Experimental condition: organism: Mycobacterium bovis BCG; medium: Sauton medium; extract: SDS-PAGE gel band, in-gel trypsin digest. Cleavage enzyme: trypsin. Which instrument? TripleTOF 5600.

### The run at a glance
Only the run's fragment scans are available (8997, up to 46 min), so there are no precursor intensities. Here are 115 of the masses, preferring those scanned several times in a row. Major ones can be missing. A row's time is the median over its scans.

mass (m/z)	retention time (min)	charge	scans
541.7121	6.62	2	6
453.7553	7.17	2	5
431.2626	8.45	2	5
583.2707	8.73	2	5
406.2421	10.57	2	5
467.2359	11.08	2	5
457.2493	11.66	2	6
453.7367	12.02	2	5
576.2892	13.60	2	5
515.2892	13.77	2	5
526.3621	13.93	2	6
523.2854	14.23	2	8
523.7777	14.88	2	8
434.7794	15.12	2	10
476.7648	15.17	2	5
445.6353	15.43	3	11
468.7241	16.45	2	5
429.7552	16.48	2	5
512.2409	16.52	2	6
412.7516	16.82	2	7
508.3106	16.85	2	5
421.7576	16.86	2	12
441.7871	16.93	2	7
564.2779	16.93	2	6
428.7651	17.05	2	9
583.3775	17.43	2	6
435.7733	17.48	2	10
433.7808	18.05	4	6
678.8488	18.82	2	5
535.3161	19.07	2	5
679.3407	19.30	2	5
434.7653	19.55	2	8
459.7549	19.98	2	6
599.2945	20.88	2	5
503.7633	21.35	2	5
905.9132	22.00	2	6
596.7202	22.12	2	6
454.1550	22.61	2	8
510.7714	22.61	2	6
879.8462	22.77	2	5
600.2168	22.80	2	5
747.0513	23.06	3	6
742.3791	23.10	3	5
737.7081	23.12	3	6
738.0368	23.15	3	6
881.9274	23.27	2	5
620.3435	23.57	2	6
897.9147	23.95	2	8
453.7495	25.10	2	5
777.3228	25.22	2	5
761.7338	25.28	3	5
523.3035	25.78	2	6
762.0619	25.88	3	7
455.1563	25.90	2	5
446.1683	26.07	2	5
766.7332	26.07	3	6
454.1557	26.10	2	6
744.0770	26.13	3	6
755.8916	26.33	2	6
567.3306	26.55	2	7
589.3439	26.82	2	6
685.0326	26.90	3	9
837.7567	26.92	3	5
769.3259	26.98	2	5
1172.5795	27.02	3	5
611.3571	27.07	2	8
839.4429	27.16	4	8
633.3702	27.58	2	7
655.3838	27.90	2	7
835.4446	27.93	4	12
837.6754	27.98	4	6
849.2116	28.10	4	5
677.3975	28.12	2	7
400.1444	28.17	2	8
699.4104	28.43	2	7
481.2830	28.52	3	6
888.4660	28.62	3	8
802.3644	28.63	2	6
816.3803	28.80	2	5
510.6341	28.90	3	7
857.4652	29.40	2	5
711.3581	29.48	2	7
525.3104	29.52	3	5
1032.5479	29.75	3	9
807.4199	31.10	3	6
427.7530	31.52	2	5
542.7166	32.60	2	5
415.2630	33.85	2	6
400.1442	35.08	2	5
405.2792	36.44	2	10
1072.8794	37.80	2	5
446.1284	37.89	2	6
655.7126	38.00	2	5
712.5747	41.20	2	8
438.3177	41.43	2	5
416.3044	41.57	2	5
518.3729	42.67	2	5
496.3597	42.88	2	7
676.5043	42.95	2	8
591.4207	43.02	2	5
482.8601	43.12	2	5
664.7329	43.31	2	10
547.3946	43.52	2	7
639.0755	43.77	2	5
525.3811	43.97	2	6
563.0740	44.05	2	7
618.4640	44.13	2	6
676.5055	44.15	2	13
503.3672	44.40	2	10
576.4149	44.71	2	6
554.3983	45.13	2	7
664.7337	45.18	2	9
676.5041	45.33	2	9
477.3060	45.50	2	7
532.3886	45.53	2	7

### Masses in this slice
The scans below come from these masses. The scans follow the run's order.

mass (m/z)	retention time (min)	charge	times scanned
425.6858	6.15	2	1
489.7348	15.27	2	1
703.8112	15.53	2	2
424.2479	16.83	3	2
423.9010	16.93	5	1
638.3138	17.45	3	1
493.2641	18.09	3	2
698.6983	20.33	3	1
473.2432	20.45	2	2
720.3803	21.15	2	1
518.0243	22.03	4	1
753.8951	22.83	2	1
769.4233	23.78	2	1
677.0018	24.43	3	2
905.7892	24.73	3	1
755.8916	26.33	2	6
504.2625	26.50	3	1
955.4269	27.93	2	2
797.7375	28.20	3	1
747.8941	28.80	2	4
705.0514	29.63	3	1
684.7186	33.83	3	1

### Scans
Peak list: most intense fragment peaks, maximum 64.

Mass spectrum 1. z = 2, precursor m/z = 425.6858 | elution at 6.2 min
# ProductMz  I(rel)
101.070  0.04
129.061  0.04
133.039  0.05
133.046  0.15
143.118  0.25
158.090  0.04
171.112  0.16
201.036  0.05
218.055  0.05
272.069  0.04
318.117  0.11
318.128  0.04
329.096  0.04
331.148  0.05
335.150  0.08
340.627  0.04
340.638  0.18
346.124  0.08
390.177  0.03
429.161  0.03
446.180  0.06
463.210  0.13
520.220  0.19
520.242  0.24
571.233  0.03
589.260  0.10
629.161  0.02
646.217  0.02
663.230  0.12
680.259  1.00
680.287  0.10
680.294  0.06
Call: AVC(+57.02)GQC(+57.02)R (95%)
Fragment ions:
y(2)	335.150
y(3)	463.210
y(4)	520.220
y(5)	680.259
y(5)^2	340.638
b(2)	171.112
b(3)	331.148
y(1)-NH3	158.090
y(2)-NH3	318.128
y(3)-NH3	446.180
y(5)-NH3	663.230
a(2)	143.118
immonium Q	101.070

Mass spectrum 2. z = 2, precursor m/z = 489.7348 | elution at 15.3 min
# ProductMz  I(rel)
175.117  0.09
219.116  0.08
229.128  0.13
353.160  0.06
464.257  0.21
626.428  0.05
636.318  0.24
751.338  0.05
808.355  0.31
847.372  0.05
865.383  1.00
Call: IGGDGDAFAR (99%)
Fragment ions:
y(1)	175.117
y(4)	464.257
y(6)	636.318
y(7)	751.338
y(8)	808.355
y(9)	865.383
y(2)-NH3	229.128
y(9)-H2O	847.372

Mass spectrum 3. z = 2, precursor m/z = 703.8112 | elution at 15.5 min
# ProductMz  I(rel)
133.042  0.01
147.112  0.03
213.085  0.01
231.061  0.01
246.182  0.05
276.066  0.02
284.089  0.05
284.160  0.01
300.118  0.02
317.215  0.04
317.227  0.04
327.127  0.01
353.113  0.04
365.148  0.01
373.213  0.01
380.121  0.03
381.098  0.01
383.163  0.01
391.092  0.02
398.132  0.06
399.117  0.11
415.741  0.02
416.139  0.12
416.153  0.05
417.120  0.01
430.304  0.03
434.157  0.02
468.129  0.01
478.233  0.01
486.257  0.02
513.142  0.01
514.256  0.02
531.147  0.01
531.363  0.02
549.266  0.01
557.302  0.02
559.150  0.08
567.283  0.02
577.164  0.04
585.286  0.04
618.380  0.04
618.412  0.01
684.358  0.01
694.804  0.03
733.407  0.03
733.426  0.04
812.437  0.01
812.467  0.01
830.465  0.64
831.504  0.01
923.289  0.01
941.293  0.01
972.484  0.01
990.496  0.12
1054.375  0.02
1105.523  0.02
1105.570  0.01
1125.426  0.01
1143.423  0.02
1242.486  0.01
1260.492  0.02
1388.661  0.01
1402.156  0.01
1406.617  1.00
Call: EGDDC(+57.02)PDSTLAVK (99%)
Fragment ions:
y(1)	147.112
y(2)	246.182
y(3)	317.215
y(4)	430.304
y(6)	618.380
y(7)	733.407
y(8)	830.465
y(8)^2	415.741
y(9)	990.496
y(10)	1105.523
b(4)	417.120
b(5)	577.164
b(12)	1260.492
y(8)-H2O	812.437
y(9)-H2O	972.484
b(3)-H2O	284.089
b(4)-H2O	399.117
b(5)-H2O	559.150
b(11)-H2O	1143.423
b(12)-H2O	1242.486
precursor-H2O^2	694.804
precursor	1406.617
internal DD	231.061
internal DC(+57.02)	276.066
internal PDS	300.118
internal DDC(+57.02)	391.092
internal PDSTLA	585.286
immonium C(cam)	133.042

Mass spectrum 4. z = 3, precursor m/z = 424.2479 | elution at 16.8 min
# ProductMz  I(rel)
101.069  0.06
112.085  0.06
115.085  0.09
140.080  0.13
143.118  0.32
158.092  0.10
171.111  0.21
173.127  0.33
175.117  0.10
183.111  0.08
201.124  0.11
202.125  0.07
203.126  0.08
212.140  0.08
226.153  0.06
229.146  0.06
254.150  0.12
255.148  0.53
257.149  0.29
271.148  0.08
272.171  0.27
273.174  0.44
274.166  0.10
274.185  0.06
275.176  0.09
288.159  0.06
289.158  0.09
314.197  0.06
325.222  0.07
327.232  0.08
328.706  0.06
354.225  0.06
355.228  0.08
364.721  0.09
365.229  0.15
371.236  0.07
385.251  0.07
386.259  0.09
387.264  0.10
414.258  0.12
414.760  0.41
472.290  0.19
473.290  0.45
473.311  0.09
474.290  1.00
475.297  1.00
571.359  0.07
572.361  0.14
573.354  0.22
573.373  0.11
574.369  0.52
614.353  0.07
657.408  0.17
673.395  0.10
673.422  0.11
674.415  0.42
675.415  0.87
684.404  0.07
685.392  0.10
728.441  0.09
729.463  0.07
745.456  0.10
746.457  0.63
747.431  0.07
Call: unassigned

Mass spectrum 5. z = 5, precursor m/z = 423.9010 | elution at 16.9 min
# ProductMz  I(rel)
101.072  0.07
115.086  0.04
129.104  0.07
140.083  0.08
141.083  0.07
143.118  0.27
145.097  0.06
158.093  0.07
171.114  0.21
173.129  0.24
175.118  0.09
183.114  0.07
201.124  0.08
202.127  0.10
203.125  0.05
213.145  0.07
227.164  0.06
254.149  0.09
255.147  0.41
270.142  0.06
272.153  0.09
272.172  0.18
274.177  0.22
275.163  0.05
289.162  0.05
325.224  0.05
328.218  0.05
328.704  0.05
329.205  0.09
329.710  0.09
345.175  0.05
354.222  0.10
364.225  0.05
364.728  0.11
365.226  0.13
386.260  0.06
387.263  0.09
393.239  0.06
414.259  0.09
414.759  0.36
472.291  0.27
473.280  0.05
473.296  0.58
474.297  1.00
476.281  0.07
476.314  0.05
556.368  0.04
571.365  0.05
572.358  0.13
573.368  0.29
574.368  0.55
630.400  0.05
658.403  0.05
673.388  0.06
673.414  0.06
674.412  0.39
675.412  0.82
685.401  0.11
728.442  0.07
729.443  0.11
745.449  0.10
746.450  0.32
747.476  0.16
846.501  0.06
Call: unknown

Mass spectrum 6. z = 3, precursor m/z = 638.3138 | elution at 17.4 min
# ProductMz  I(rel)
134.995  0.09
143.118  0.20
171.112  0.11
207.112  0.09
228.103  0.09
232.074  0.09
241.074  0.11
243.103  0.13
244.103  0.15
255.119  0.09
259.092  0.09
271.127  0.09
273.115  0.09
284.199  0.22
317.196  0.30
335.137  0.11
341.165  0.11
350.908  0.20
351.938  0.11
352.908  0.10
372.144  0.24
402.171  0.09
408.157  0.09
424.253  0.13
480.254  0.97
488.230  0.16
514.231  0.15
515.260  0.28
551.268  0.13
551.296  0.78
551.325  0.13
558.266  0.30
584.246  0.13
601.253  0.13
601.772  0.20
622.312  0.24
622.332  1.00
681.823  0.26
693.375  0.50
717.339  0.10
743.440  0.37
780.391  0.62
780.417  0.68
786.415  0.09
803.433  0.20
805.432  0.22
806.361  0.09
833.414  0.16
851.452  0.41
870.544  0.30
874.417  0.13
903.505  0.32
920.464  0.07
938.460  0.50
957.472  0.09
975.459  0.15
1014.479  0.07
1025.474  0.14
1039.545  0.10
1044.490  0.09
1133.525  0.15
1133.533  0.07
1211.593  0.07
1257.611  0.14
Call: AVLC(+57.02)ASTGNTSASAAAYAAR (99%)
Fragment ions:
y(3)	317.196
y(4)	480.254
y(5)	551.296
y(6)	622.332
y(7)	693.375
y(8)	780.391
y(9)	851.452
y(10)	938.460
b(2)	171.112
b(3)	284.199
b(5)	515.260
b(9)	874.417
b(10)	975.459
b(12)	1133.525
y(9)-H2O	833.414
y(10)-H2O	920.464
y(17)-H2O^2	806.361
b(11)-H2O	1044.490
a(2)	143.118
internal C(+57.02)A	232.074

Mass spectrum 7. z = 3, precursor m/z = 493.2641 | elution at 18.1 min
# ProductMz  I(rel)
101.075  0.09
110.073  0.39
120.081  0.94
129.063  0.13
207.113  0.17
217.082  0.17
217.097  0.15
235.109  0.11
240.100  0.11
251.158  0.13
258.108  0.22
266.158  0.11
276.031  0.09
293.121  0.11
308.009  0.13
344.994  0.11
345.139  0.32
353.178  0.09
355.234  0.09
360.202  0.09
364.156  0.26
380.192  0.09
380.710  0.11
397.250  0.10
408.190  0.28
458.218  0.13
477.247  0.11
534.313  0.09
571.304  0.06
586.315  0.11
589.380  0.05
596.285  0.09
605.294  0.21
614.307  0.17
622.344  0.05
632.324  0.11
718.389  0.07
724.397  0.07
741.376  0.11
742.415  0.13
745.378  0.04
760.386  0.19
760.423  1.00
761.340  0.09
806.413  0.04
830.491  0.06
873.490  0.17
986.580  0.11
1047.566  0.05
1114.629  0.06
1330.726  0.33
Call: FSEQLLPEHLHK (99%)
Fragment ions:
y(3)	397.250
y(4)	534.313
y(6)	760.423
y(6)^2	380.710
y(7)	873.490
y(8)	986.580
y(9)	1114.629
y(10)^2	622.344
y(11)	1330.726
b(2)	235.109
b(3)	364.156
b(5)	605.294
b(6)	718.389
b(2)-H2O	217.097
a(2)	207.113
internal SE	217.082
internal EQ-H2O	240.100
internal EQ	258.108
internal SEQ	345.139
internal QLL	355.234
internal EHL	380.192
internal LPEH	477.247
internal PEHLH	614.307
immonium H	110.073
immonium F	120.081

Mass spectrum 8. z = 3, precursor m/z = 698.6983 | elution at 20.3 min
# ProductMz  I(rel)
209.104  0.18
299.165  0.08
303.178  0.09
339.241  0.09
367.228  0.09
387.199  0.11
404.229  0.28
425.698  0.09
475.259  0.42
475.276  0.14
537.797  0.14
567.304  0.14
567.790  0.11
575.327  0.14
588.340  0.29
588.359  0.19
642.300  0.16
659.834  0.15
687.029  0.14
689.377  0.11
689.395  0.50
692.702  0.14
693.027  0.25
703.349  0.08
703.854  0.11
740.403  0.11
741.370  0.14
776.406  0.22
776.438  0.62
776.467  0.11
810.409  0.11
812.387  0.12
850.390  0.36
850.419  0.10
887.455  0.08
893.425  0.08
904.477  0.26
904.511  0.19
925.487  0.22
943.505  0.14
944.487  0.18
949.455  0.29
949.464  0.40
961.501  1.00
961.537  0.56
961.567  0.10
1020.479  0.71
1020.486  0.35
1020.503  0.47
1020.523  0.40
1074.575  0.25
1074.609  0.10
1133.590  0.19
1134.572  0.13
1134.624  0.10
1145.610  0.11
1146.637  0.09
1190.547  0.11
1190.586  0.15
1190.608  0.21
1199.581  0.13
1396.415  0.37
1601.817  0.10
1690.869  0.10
Call: AHPGLVC(+57.02)DVAIGQSTLATQR (99%)
Fragment ions:
y(2)	303.178
y(3)	404.229
y(4)	475.259
y(5)	588.340
y(6)	689.395
y(7)	776.438
y(8)	904.477
y(9)	961.501
y(10)	1074.575
y(10)^2	537.797
y(11)	1145.610
y(18)^2	943.505
b(2)	209.104
b(6)	575.327
b(8)	850.390
b(8)^2	425.698
b(9)	949.455
b(10)	1020.486
b(11)	1133.590
b(12)	1190.608
b(13)^2	659.834
b(14)^2	703.349
b(16)^2	810.409
b(17)	1690.869
y(3)-NH3	387.199
y(8)-NH3	887.455
y(9)-NH3	944.487
b(16)-H2O	1601.817
precursor-H2O^3	692.702
precursor-NH3^3	693.027
b(14)^2 13C	703.854

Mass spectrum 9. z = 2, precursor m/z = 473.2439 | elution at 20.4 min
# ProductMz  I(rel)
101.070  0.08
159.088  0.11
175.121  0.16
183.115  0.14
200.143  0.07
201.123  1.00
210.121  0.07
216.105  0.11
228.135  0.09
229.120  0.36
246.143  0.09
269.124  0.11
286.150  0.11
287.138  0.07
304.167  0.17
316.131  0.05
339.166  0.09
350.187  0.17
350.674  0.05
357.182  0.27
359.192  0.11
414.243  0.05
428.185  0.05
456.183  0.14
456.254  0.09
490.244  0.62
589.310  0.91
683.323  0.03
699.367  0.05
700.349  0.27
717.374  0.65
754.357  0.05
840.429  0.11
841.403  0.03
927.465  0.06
Call: DLQVWER (99%)
Fragment ions:
y(1)	175.121
y(2)	304.167
y(3)	490.244
y(4)	589.310
y(5)	717.374
y(5)^2	359.192
b(2)	229.120
b(3)	357.182
b(4)	456.254
y(2)-H2O	286.150
y(2)-NH3	287.138
y(5)-H2O	699.367
y(5)-NH3	700.349
y(5)-H2O^2	350.187
y(5)-NH3^2	350.674
b(3)-H2O	339.166
b(6)-NH3	754.357
a(2)	201.123
internal QV-CO	200.143
internal QV	228.135
internal WE	316.131
immonium Q	101.070

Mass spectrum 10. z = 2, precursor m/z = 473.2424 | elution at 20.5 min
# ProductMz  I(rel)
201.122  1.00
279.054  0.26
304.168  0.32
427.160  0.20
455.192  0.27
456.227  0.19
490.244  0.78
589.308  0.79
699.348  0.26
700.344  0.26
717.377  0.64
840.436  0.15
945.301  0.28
Same precursor as scan 9 and at about the same time. Recurring here: scan 9's y(3), y(4) and y(5).
Call: DLQVWER (98%)
Fragment ions:
y(3)	490.244
y(4)	589.308
y(5)	717.377
y(5)-H2O	699.348
y(5)-NH3	700.344
a(2)	201.122

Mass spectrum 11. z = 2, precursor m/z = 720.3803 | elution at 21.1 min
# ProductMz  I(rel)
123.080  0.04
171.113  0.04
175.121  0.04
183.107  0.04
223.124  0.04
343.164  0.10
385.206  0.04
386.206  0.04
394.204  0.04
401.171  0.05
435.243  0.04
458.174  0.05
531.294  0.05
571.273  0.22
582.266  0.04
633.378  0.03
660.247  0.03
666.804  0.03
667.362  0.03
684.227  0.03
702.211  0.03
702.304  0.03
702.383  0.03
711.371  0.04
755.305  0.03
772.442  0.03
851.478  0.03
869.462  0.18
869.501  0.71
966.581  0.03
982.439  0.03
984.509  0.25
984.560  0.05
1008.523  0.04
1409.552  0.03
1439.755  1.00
Call: LGGDLDPAAVNEIR (99%)
Fragment ions:
y(1)	175.121
y(4)	531.294
y(7)	772.442
y(8)	869.501
y(8)^2	435.243
y(9)	984.509
b(2)	171.113
b(4)	343.164
b(6)	571.273
y(8)-H2O	851.478
precursor-H2O^2	711.371
precursor	1439.755
internal GDLD	401.171

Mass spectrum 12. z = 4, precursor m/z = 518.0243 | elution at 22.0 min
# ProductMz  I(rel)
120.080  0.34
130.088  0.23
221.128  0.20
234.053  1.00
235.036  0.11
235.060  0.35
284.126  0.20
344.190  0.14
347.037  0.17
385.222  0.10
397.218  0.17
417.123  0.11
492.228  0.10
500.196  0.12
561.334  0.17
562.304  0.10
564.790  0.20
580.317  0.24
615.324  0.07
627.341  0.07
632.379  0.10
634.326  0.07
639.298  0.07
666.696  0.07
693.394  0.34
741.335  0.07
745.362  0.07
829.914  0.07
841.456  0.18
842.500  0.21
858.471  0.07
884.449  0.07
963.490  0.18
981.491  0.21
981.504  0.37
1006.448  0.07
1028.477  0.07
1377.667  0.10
Call: APKPGELFTFPDHAATLEK (90%)
Fragment ions:
y(5)	561.334
y(8)	884.449
y(9)	981.504
y(10)^2	564.790
y(17)^3	634.326
b(6)	580.317
b(7)	693.394
y(1)-NH3	130.088
y(9)-H2O	963.490
y(15)-NH3^2	829.914
b(6)-H2O	562.304
internal PGE	284.126
immonium F	120.080

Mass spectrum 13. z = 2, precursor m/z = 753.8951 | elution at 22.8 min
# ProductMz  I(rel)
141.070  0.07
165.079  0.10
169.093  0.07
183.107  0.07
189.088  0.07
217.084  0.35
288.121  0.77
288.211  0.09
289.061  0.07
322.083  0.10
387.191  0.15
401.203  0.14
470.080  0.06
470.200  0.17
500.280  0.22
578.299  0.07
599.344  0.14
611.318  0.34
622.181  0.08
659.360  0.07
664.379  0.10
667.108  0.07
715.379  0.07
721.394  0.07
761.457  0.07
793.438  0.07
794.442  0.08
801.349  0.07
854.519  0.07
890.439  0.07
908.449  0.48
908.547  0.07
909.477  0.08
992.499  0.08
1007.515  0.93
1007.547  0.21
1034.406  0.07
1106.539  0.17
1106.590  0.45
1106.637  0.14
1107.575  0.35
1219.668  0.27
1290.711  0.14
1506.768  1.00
Call: SEAIVVDENYVLR (99%)
Fragment ions:
y(5)	664.379
y(7)	908.449
y(8)	1007.515
y(9)	1106.590
y(10)	1219.668
y(11)	1290.711
b(2)	217.084
b(3)	288.121
b(4)	401.203
b(5)	500.280
b(6)	599.344
y(7)-H2O	890.439
a(2)	189.088

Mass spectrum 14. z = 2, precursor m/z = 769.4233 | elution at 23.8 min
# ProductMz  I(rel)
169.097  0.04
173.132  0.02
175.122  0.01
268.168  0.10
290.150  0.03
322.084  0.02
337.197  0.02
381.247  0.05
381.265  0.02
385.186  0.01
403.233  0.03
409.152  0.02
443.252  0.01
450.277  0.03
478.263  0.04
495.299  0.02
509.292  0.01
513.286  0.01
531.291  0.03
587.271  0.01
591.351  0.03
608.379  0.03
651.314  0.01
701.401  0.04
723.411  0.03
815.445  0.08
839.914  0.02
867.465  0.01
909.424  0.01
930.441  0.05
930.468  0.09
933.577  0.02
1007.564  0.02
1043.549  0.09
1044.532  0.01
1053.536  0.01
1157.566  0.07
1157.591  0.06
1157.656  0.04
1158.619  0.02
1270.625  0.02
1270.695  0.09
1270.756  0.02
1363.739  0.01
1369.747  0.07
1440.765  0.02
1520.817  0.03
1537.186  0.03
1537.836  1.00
Call: PAVLNLDNGIQIDR (99%)
Fragment ions:
y(1)	175.122
y(2)	290.150
y(3)	403.233
y(4)	531.291
y(6)	701.401
y(7)	815.445
y(8)	930.468
y(9)	1043.549
y(10)	1157.591
y(11)	1270.695
y(12)	1369.747
y(13)	1440.765
b(2)	169.097
b(3)	268.168
b(4)	381.247
b(5)	495.299
b(6)	608.379
b(7)	723.411
b(10)	1007.564
b(13)	1363.739
y(4)-H2O	513.286
b(5)-NH3	478.263
b(6)-NH3	591.351

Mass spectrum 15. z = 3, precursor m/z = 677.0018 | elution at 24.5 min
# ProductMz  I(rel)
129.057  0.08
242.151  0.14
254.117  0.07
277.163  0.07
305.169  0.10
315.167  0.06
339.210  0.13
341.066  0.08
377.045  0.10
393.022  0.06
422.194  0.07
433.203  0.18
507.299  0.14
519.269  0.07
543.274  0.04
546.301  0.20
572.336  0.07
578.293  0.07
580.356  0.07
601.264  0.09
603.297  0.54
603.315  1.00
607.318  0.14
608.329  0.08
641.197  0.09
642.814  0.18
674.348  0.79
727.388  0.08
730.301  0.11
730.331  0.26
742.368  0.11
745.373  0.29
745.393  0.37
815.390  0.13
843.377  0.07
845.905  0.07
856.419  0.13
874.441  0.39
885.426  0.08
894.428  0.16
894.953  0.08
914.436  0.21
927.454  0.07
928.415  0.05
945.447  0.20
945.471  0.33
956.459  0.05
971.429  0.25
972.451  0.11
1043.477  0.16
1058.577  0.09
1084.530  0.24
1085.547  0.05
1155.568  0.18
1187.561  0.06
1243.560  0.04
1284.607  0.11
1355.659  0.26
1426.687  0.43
Call: no peptide assigned

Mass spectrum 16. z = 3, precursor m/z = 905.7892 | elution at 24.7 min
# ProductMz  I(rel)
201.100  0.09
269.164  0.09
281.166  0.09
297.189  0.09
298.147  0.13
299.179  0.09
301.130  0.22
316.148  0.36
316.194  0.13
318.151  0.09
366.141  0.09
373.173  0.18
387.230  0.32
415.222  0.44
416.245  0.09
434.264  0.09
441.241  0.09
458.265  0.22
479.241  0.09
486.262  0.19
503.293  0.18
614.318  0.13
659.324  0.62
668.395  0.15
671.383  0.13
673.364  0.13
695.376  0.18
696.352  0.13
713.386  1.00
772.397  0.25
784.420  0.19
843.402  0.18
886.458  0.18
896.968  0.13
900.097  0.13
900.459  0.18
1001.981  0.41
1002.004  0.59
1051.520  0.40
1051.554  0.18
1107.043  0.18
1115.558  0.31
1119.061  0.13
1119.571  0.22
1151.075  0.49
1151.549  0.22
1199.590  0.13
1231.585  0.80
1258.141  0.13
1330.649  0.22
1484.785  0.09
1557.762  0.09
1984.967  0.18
Call: LSDVAQVAM(+15.99)VQNLVTEDNLPSYHR (99%)
Fragment ions:
y(5)	659.324
y(6)	772.397
y(7)	886.458
y(10)	1231.585
y(11)	1330.649
y(13)	1557.762
y(14)^2	843.402
y(17)^2	1001.981
y(18)^2	1051.520
y(19)^2	1115.558
y(20)^2	1151.075
y(22)^2	1258.141
b(3)	316.148
b(4)	415.222
b(5)	486.262
b(6)	614.318
b(7)	713.386
b(8)	784.420
b(14)	1484.785
y(17)-H2O	1984.967
y(19)-NH3^2	1107.043
b(7)-H2O	695.376
b(7)-NH3	696.352
a(5)	458.265
precursor-NH3^3	900.097
internal YH	301.130
internal VAM(+15.99)	318.151
internal SDVA	373.173

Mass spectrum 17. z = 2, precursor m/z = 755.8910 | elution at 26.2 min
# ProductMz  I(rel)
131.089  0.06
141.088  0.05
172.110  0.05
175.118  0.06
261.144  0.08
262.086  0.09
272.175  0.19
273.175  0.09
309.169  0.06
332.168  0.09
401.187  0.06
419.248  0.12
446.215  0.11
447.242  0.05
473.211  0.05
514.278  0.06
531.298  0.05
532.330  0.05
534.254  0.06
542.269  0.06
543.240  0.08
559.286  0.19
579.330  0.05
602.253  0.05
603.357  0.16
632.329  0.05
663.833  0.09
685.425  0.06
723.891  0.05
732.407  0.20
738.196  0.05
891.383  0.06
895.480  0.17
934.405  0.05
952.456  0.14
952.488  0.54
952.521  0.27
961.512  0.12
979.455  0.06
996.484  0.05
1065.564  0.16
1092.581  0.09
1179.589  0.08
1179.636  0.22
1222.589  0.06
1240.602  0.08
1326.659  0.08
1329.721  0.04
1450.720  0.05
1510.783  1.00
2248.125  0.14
Call: ALM(+15.99)NLGYEALFPR (99%)
Fragment ions:
y(1)	175.118
y(2)	272.175
y(3)	419.248
y(4)	532.330
y(5)	603.357
y(6)	732.407
y(7)	895.480
y(8)	952.488
y(9)	1065.564
y(10)	1179.636
y(11)	1326.659
y(11)^2	663.833
b(3)	332.168
b(4)	446.215
b(5)	559.286
b(9)	979.455
b(5)-NH3	542.269
b(8)-NH3	891.383
b(11)-NH3	1222.589
a(5)	531.298
precursor-CH4SO^2	723.891
precursor	1510.783
internal M(+15.99)N	262.086

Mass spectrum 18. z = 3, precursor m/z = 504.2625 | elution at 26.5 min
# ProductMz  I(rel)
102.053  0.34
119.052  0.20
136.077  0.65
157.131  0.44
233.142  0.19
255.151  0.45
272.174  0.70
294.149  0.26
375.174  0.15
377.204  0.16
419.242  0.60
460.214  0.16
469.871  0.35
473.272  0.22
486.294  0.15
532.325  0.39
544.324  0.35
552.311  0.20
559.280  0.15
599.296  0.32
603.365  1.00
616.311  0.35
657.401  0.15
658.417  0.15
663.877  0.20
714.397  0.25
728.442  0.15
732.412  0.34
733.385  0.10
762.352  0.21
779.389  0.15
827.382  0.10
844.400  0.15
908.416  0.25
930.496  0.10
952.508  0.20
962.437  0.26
The same neutral mass as scan 17, in a different charge state and at about the same time. The peaks in common include scan 17's b(5), y(2), y(3), y(4), y(5), y(6) and y(8).
Call: ALM(+15.99)NLGYEALFPR (99%)
Fragment ions:
y(2)	272.174
y(3)	419.242
y(4)	532.325
y(5)	603.365
y(6)	732.412
y(8)	952.508
b(5)	559.280
b(6)	616.311
b(7)	779.389
b(8)	908.416
y(2)-NH3	255.151
y(6)-H2O	714.397
b(6)-NH3	599.296
b(7)-NH3	762.352
b(9)-NH3	962.437
a(2)	157.131
internal LM(+15.99)N	375.174
immonium Y	136.077

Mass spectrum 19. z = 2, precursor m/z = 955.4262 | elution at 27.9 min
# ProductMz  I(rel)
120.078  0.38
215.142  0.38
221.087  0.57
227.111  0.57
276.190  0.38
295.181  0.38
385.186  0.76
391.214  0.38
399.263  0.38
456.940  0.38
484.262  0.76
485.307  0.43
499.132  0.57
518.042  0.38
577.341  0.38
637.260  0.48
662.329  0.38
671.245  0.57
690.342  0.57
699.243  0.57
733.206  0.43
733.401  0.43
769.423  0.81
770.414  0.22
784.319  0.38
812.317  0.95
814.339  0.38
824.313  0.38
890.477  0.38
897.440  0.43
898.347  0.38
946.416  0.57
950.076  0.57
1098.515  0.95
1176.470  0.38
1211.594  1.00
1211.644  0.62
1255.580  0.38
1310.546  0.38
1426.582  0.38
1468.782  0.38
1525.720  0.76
Call: no reliable match

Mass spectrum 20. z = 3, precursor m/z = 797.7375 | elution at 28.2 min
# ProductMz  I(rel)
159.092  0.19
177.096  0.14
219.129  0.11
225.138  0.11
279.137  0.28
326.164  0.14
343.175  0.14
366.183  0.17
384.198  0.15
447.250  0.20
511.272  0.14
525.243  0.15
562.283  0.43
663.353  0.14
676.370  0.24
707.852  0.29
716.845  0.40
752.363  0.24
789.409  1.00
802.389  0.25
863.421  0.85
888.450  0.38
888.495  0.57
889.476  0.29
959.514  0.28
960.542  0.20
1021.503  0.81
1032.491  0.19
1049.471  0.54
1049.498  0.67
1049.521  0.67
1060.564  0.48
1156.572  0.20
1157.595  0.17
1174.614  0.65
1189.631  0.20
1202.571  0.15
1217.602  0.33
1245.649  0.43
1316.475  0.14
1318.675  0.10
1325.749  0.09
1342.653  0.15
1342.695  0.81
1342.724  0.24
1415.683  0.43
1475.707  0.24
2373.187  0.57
Call: WRPFEFWPANTAVNIDAAGTK (99%)
Fragment ions:
y(5)	447.250
y(6)	562.283
y(8)	789.409
y(10)	959.514
y(11)	1060.564
y(12)	1174.614
y(13)	1245.649
y(14)	1342.695
b(6)	863.421
b(7)	1049.498
b(9)	1217.602
b(11)^2	716.845
b(12)^2	752.363
y(12)-NH3	1157.595
b(2)-NH3	326.164
a(7)	1021.503
immonium W	159.092

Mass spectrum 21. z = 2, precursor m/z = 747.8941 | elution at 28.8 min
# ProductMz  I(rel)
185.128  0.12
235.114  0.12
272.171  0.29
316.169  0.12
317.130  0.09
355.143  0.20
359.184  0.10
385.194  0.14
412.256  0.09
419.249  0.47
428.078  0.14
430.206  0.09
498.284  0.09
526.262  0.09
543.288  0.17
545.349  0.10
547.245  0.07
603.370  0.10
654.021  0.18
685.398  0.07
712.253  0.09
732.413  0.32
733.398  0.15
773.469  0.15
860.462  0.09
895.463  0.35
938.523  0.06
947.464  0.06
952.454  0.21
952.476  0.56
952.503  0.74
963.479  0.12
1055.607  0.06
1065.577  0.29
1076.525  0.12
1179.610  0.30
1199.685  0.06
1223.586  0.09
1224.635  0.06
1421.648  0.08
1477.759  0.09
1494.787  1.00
Relative to scan 18, the neutral mass is about 15.99 Da lighter. Recurring here: scan 18's y(2), y(5) and y(6). Moved by the same mass: that scan's b(5) to 543.288.
Call: ALMNLGYEALFPR (99%)
Fragment ions:
y(2)	272.171
y(5)	603.370
y(6)	732.413
y(7)	895.463
y(8)	952.476
y(9)	1065.577
y(10)	1179.610
b(2)	185.128
b(3)	316.169
b(4)	430.206
b(5)	543.288
b(9)	963.479
b(10)	1076.525
b(5)-NH3	526.262

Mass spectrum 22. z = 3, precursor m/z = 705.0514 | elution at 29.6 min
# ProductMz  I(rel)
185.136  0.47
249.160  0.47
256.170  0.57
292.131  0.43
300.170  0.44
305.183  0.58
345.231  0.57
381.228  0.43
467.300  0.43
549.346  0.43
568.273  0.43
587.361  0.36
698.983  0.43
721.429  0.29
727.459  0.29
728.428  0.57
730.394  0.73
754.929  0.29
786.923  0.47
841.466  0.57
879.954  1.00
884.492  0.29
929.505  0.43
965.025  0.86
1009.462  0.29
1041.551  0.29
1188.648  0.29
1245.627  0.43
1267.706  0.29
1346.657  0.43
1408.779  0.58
Call: IAAVDALITGFAEHATQVGTK (99%)
Fragment ions:
y(3)	305.183
y(8)	841.466
y(10)	1041.551
y(12)	1245.627
y(14)^2	730.394
y(15)^2	786.923
y(18)^2	929.505
y(19)^2	965.025
b(3)	256.170

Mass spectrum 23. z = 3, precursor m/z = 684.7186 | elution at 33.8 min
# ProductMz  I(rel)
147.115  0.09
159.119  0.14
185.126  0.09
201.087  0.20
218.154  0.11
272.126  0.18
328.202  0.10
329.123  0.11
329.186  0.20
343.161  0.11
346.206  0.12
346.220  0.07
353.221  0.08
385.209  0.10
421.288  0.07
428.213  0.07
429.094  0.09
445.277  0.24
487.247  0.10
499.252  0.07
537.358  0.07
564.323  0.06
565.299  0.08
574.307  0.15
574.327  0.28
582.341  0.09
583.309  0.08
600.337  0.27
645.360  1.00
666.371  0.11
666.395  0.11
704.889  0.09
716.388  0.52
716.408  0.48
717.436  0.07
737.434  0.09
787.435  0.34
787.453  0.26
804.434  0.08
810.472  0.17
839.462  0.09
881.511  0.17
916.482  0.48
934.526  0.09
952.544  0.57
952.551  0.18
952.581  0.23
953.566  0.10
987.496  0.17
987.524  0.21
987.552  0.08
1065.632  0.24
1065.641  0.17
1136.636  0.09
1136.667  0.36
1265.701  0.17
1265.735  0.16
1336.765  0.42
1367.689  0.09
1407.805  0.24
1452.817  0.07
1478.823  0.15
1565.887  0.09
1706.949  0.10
Call: TGSLQLPLAALAEAAAEVQAK (99%)
Fragment ions:
y(1)	147.115
y(2)	218.154
y(3)	346.206
y(4)	445.277
y(5)	574.327
y(6)	645.360
y(7)	716.388
y(8)	787.435
y(9)	916.482
y(10)	987.524
y(15)	1452.817
y(16)	1565.887
b(5)	487.247
b(6)	600.337
b(8)	810.472
b(9)	881.511
b(10)	952.544
b(11)	1065.632
b(12)	1136.667
b(13)	1265.701
b(14)	1336.765
b(15)	1407.805
b(16)	1478.823
b(18)	1706.949
y(3)-H2O	328.202
y(3)-NH3	329.186
y(8)-H2O^2	385.209
b(6)-NH3	583.309
b(10)-H2O	934.526
internal AE	201.087
internal AEA	272.126
internal AEAA	343.161
internal PLAA	353.221
internal AEVQ	428.213

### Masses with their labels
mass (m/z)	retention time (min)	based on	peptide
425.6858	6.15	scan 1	AVC(+57.02)GQC(+57.02)R
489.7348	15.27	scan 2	IGGDGDAFAR
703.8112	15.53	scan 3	EGDDC(+57.02)PDSTLAVK
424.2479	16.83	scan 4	not assigned
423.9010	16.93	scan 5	not assigned
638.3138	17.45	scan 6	AVLC(+57.02)ASTGNTSASAAAYAAR
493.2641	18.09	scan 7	FSEQLLPEHLHK
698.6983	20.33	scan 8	AHPGLVC(+57.02)DVAIGQSTLATQR
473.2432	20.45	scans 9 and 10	DLQVWER
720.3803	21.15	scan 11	LGGDLDPAAVNEIR
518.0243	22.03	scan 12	APKPGELFTFPDHAATLEK
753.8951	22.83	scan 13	SEAIVVDENYVLR
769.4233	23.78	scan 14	PAVLNLDNGIQIDR
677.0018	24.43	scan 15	not assigned
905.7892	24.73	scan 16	LSDVAQVAM(+15.99)VQNLVTEDNLPSYHR
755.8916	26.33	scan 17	ALM(+15.99)NLGYEALFPR
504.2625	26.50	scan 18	ALM(+15.99)NLGYEALFPR
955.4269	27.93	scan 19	not assigned
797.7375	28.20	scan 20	WRPFEFWPANTAVNIDAAGTK
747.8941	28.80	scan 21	ALMNLGYEALFPR
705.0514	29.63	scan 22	IAAVDALITGFAEHATQVGTK
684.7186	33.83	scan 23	TGSLQLPLAALAEAAAEVQAK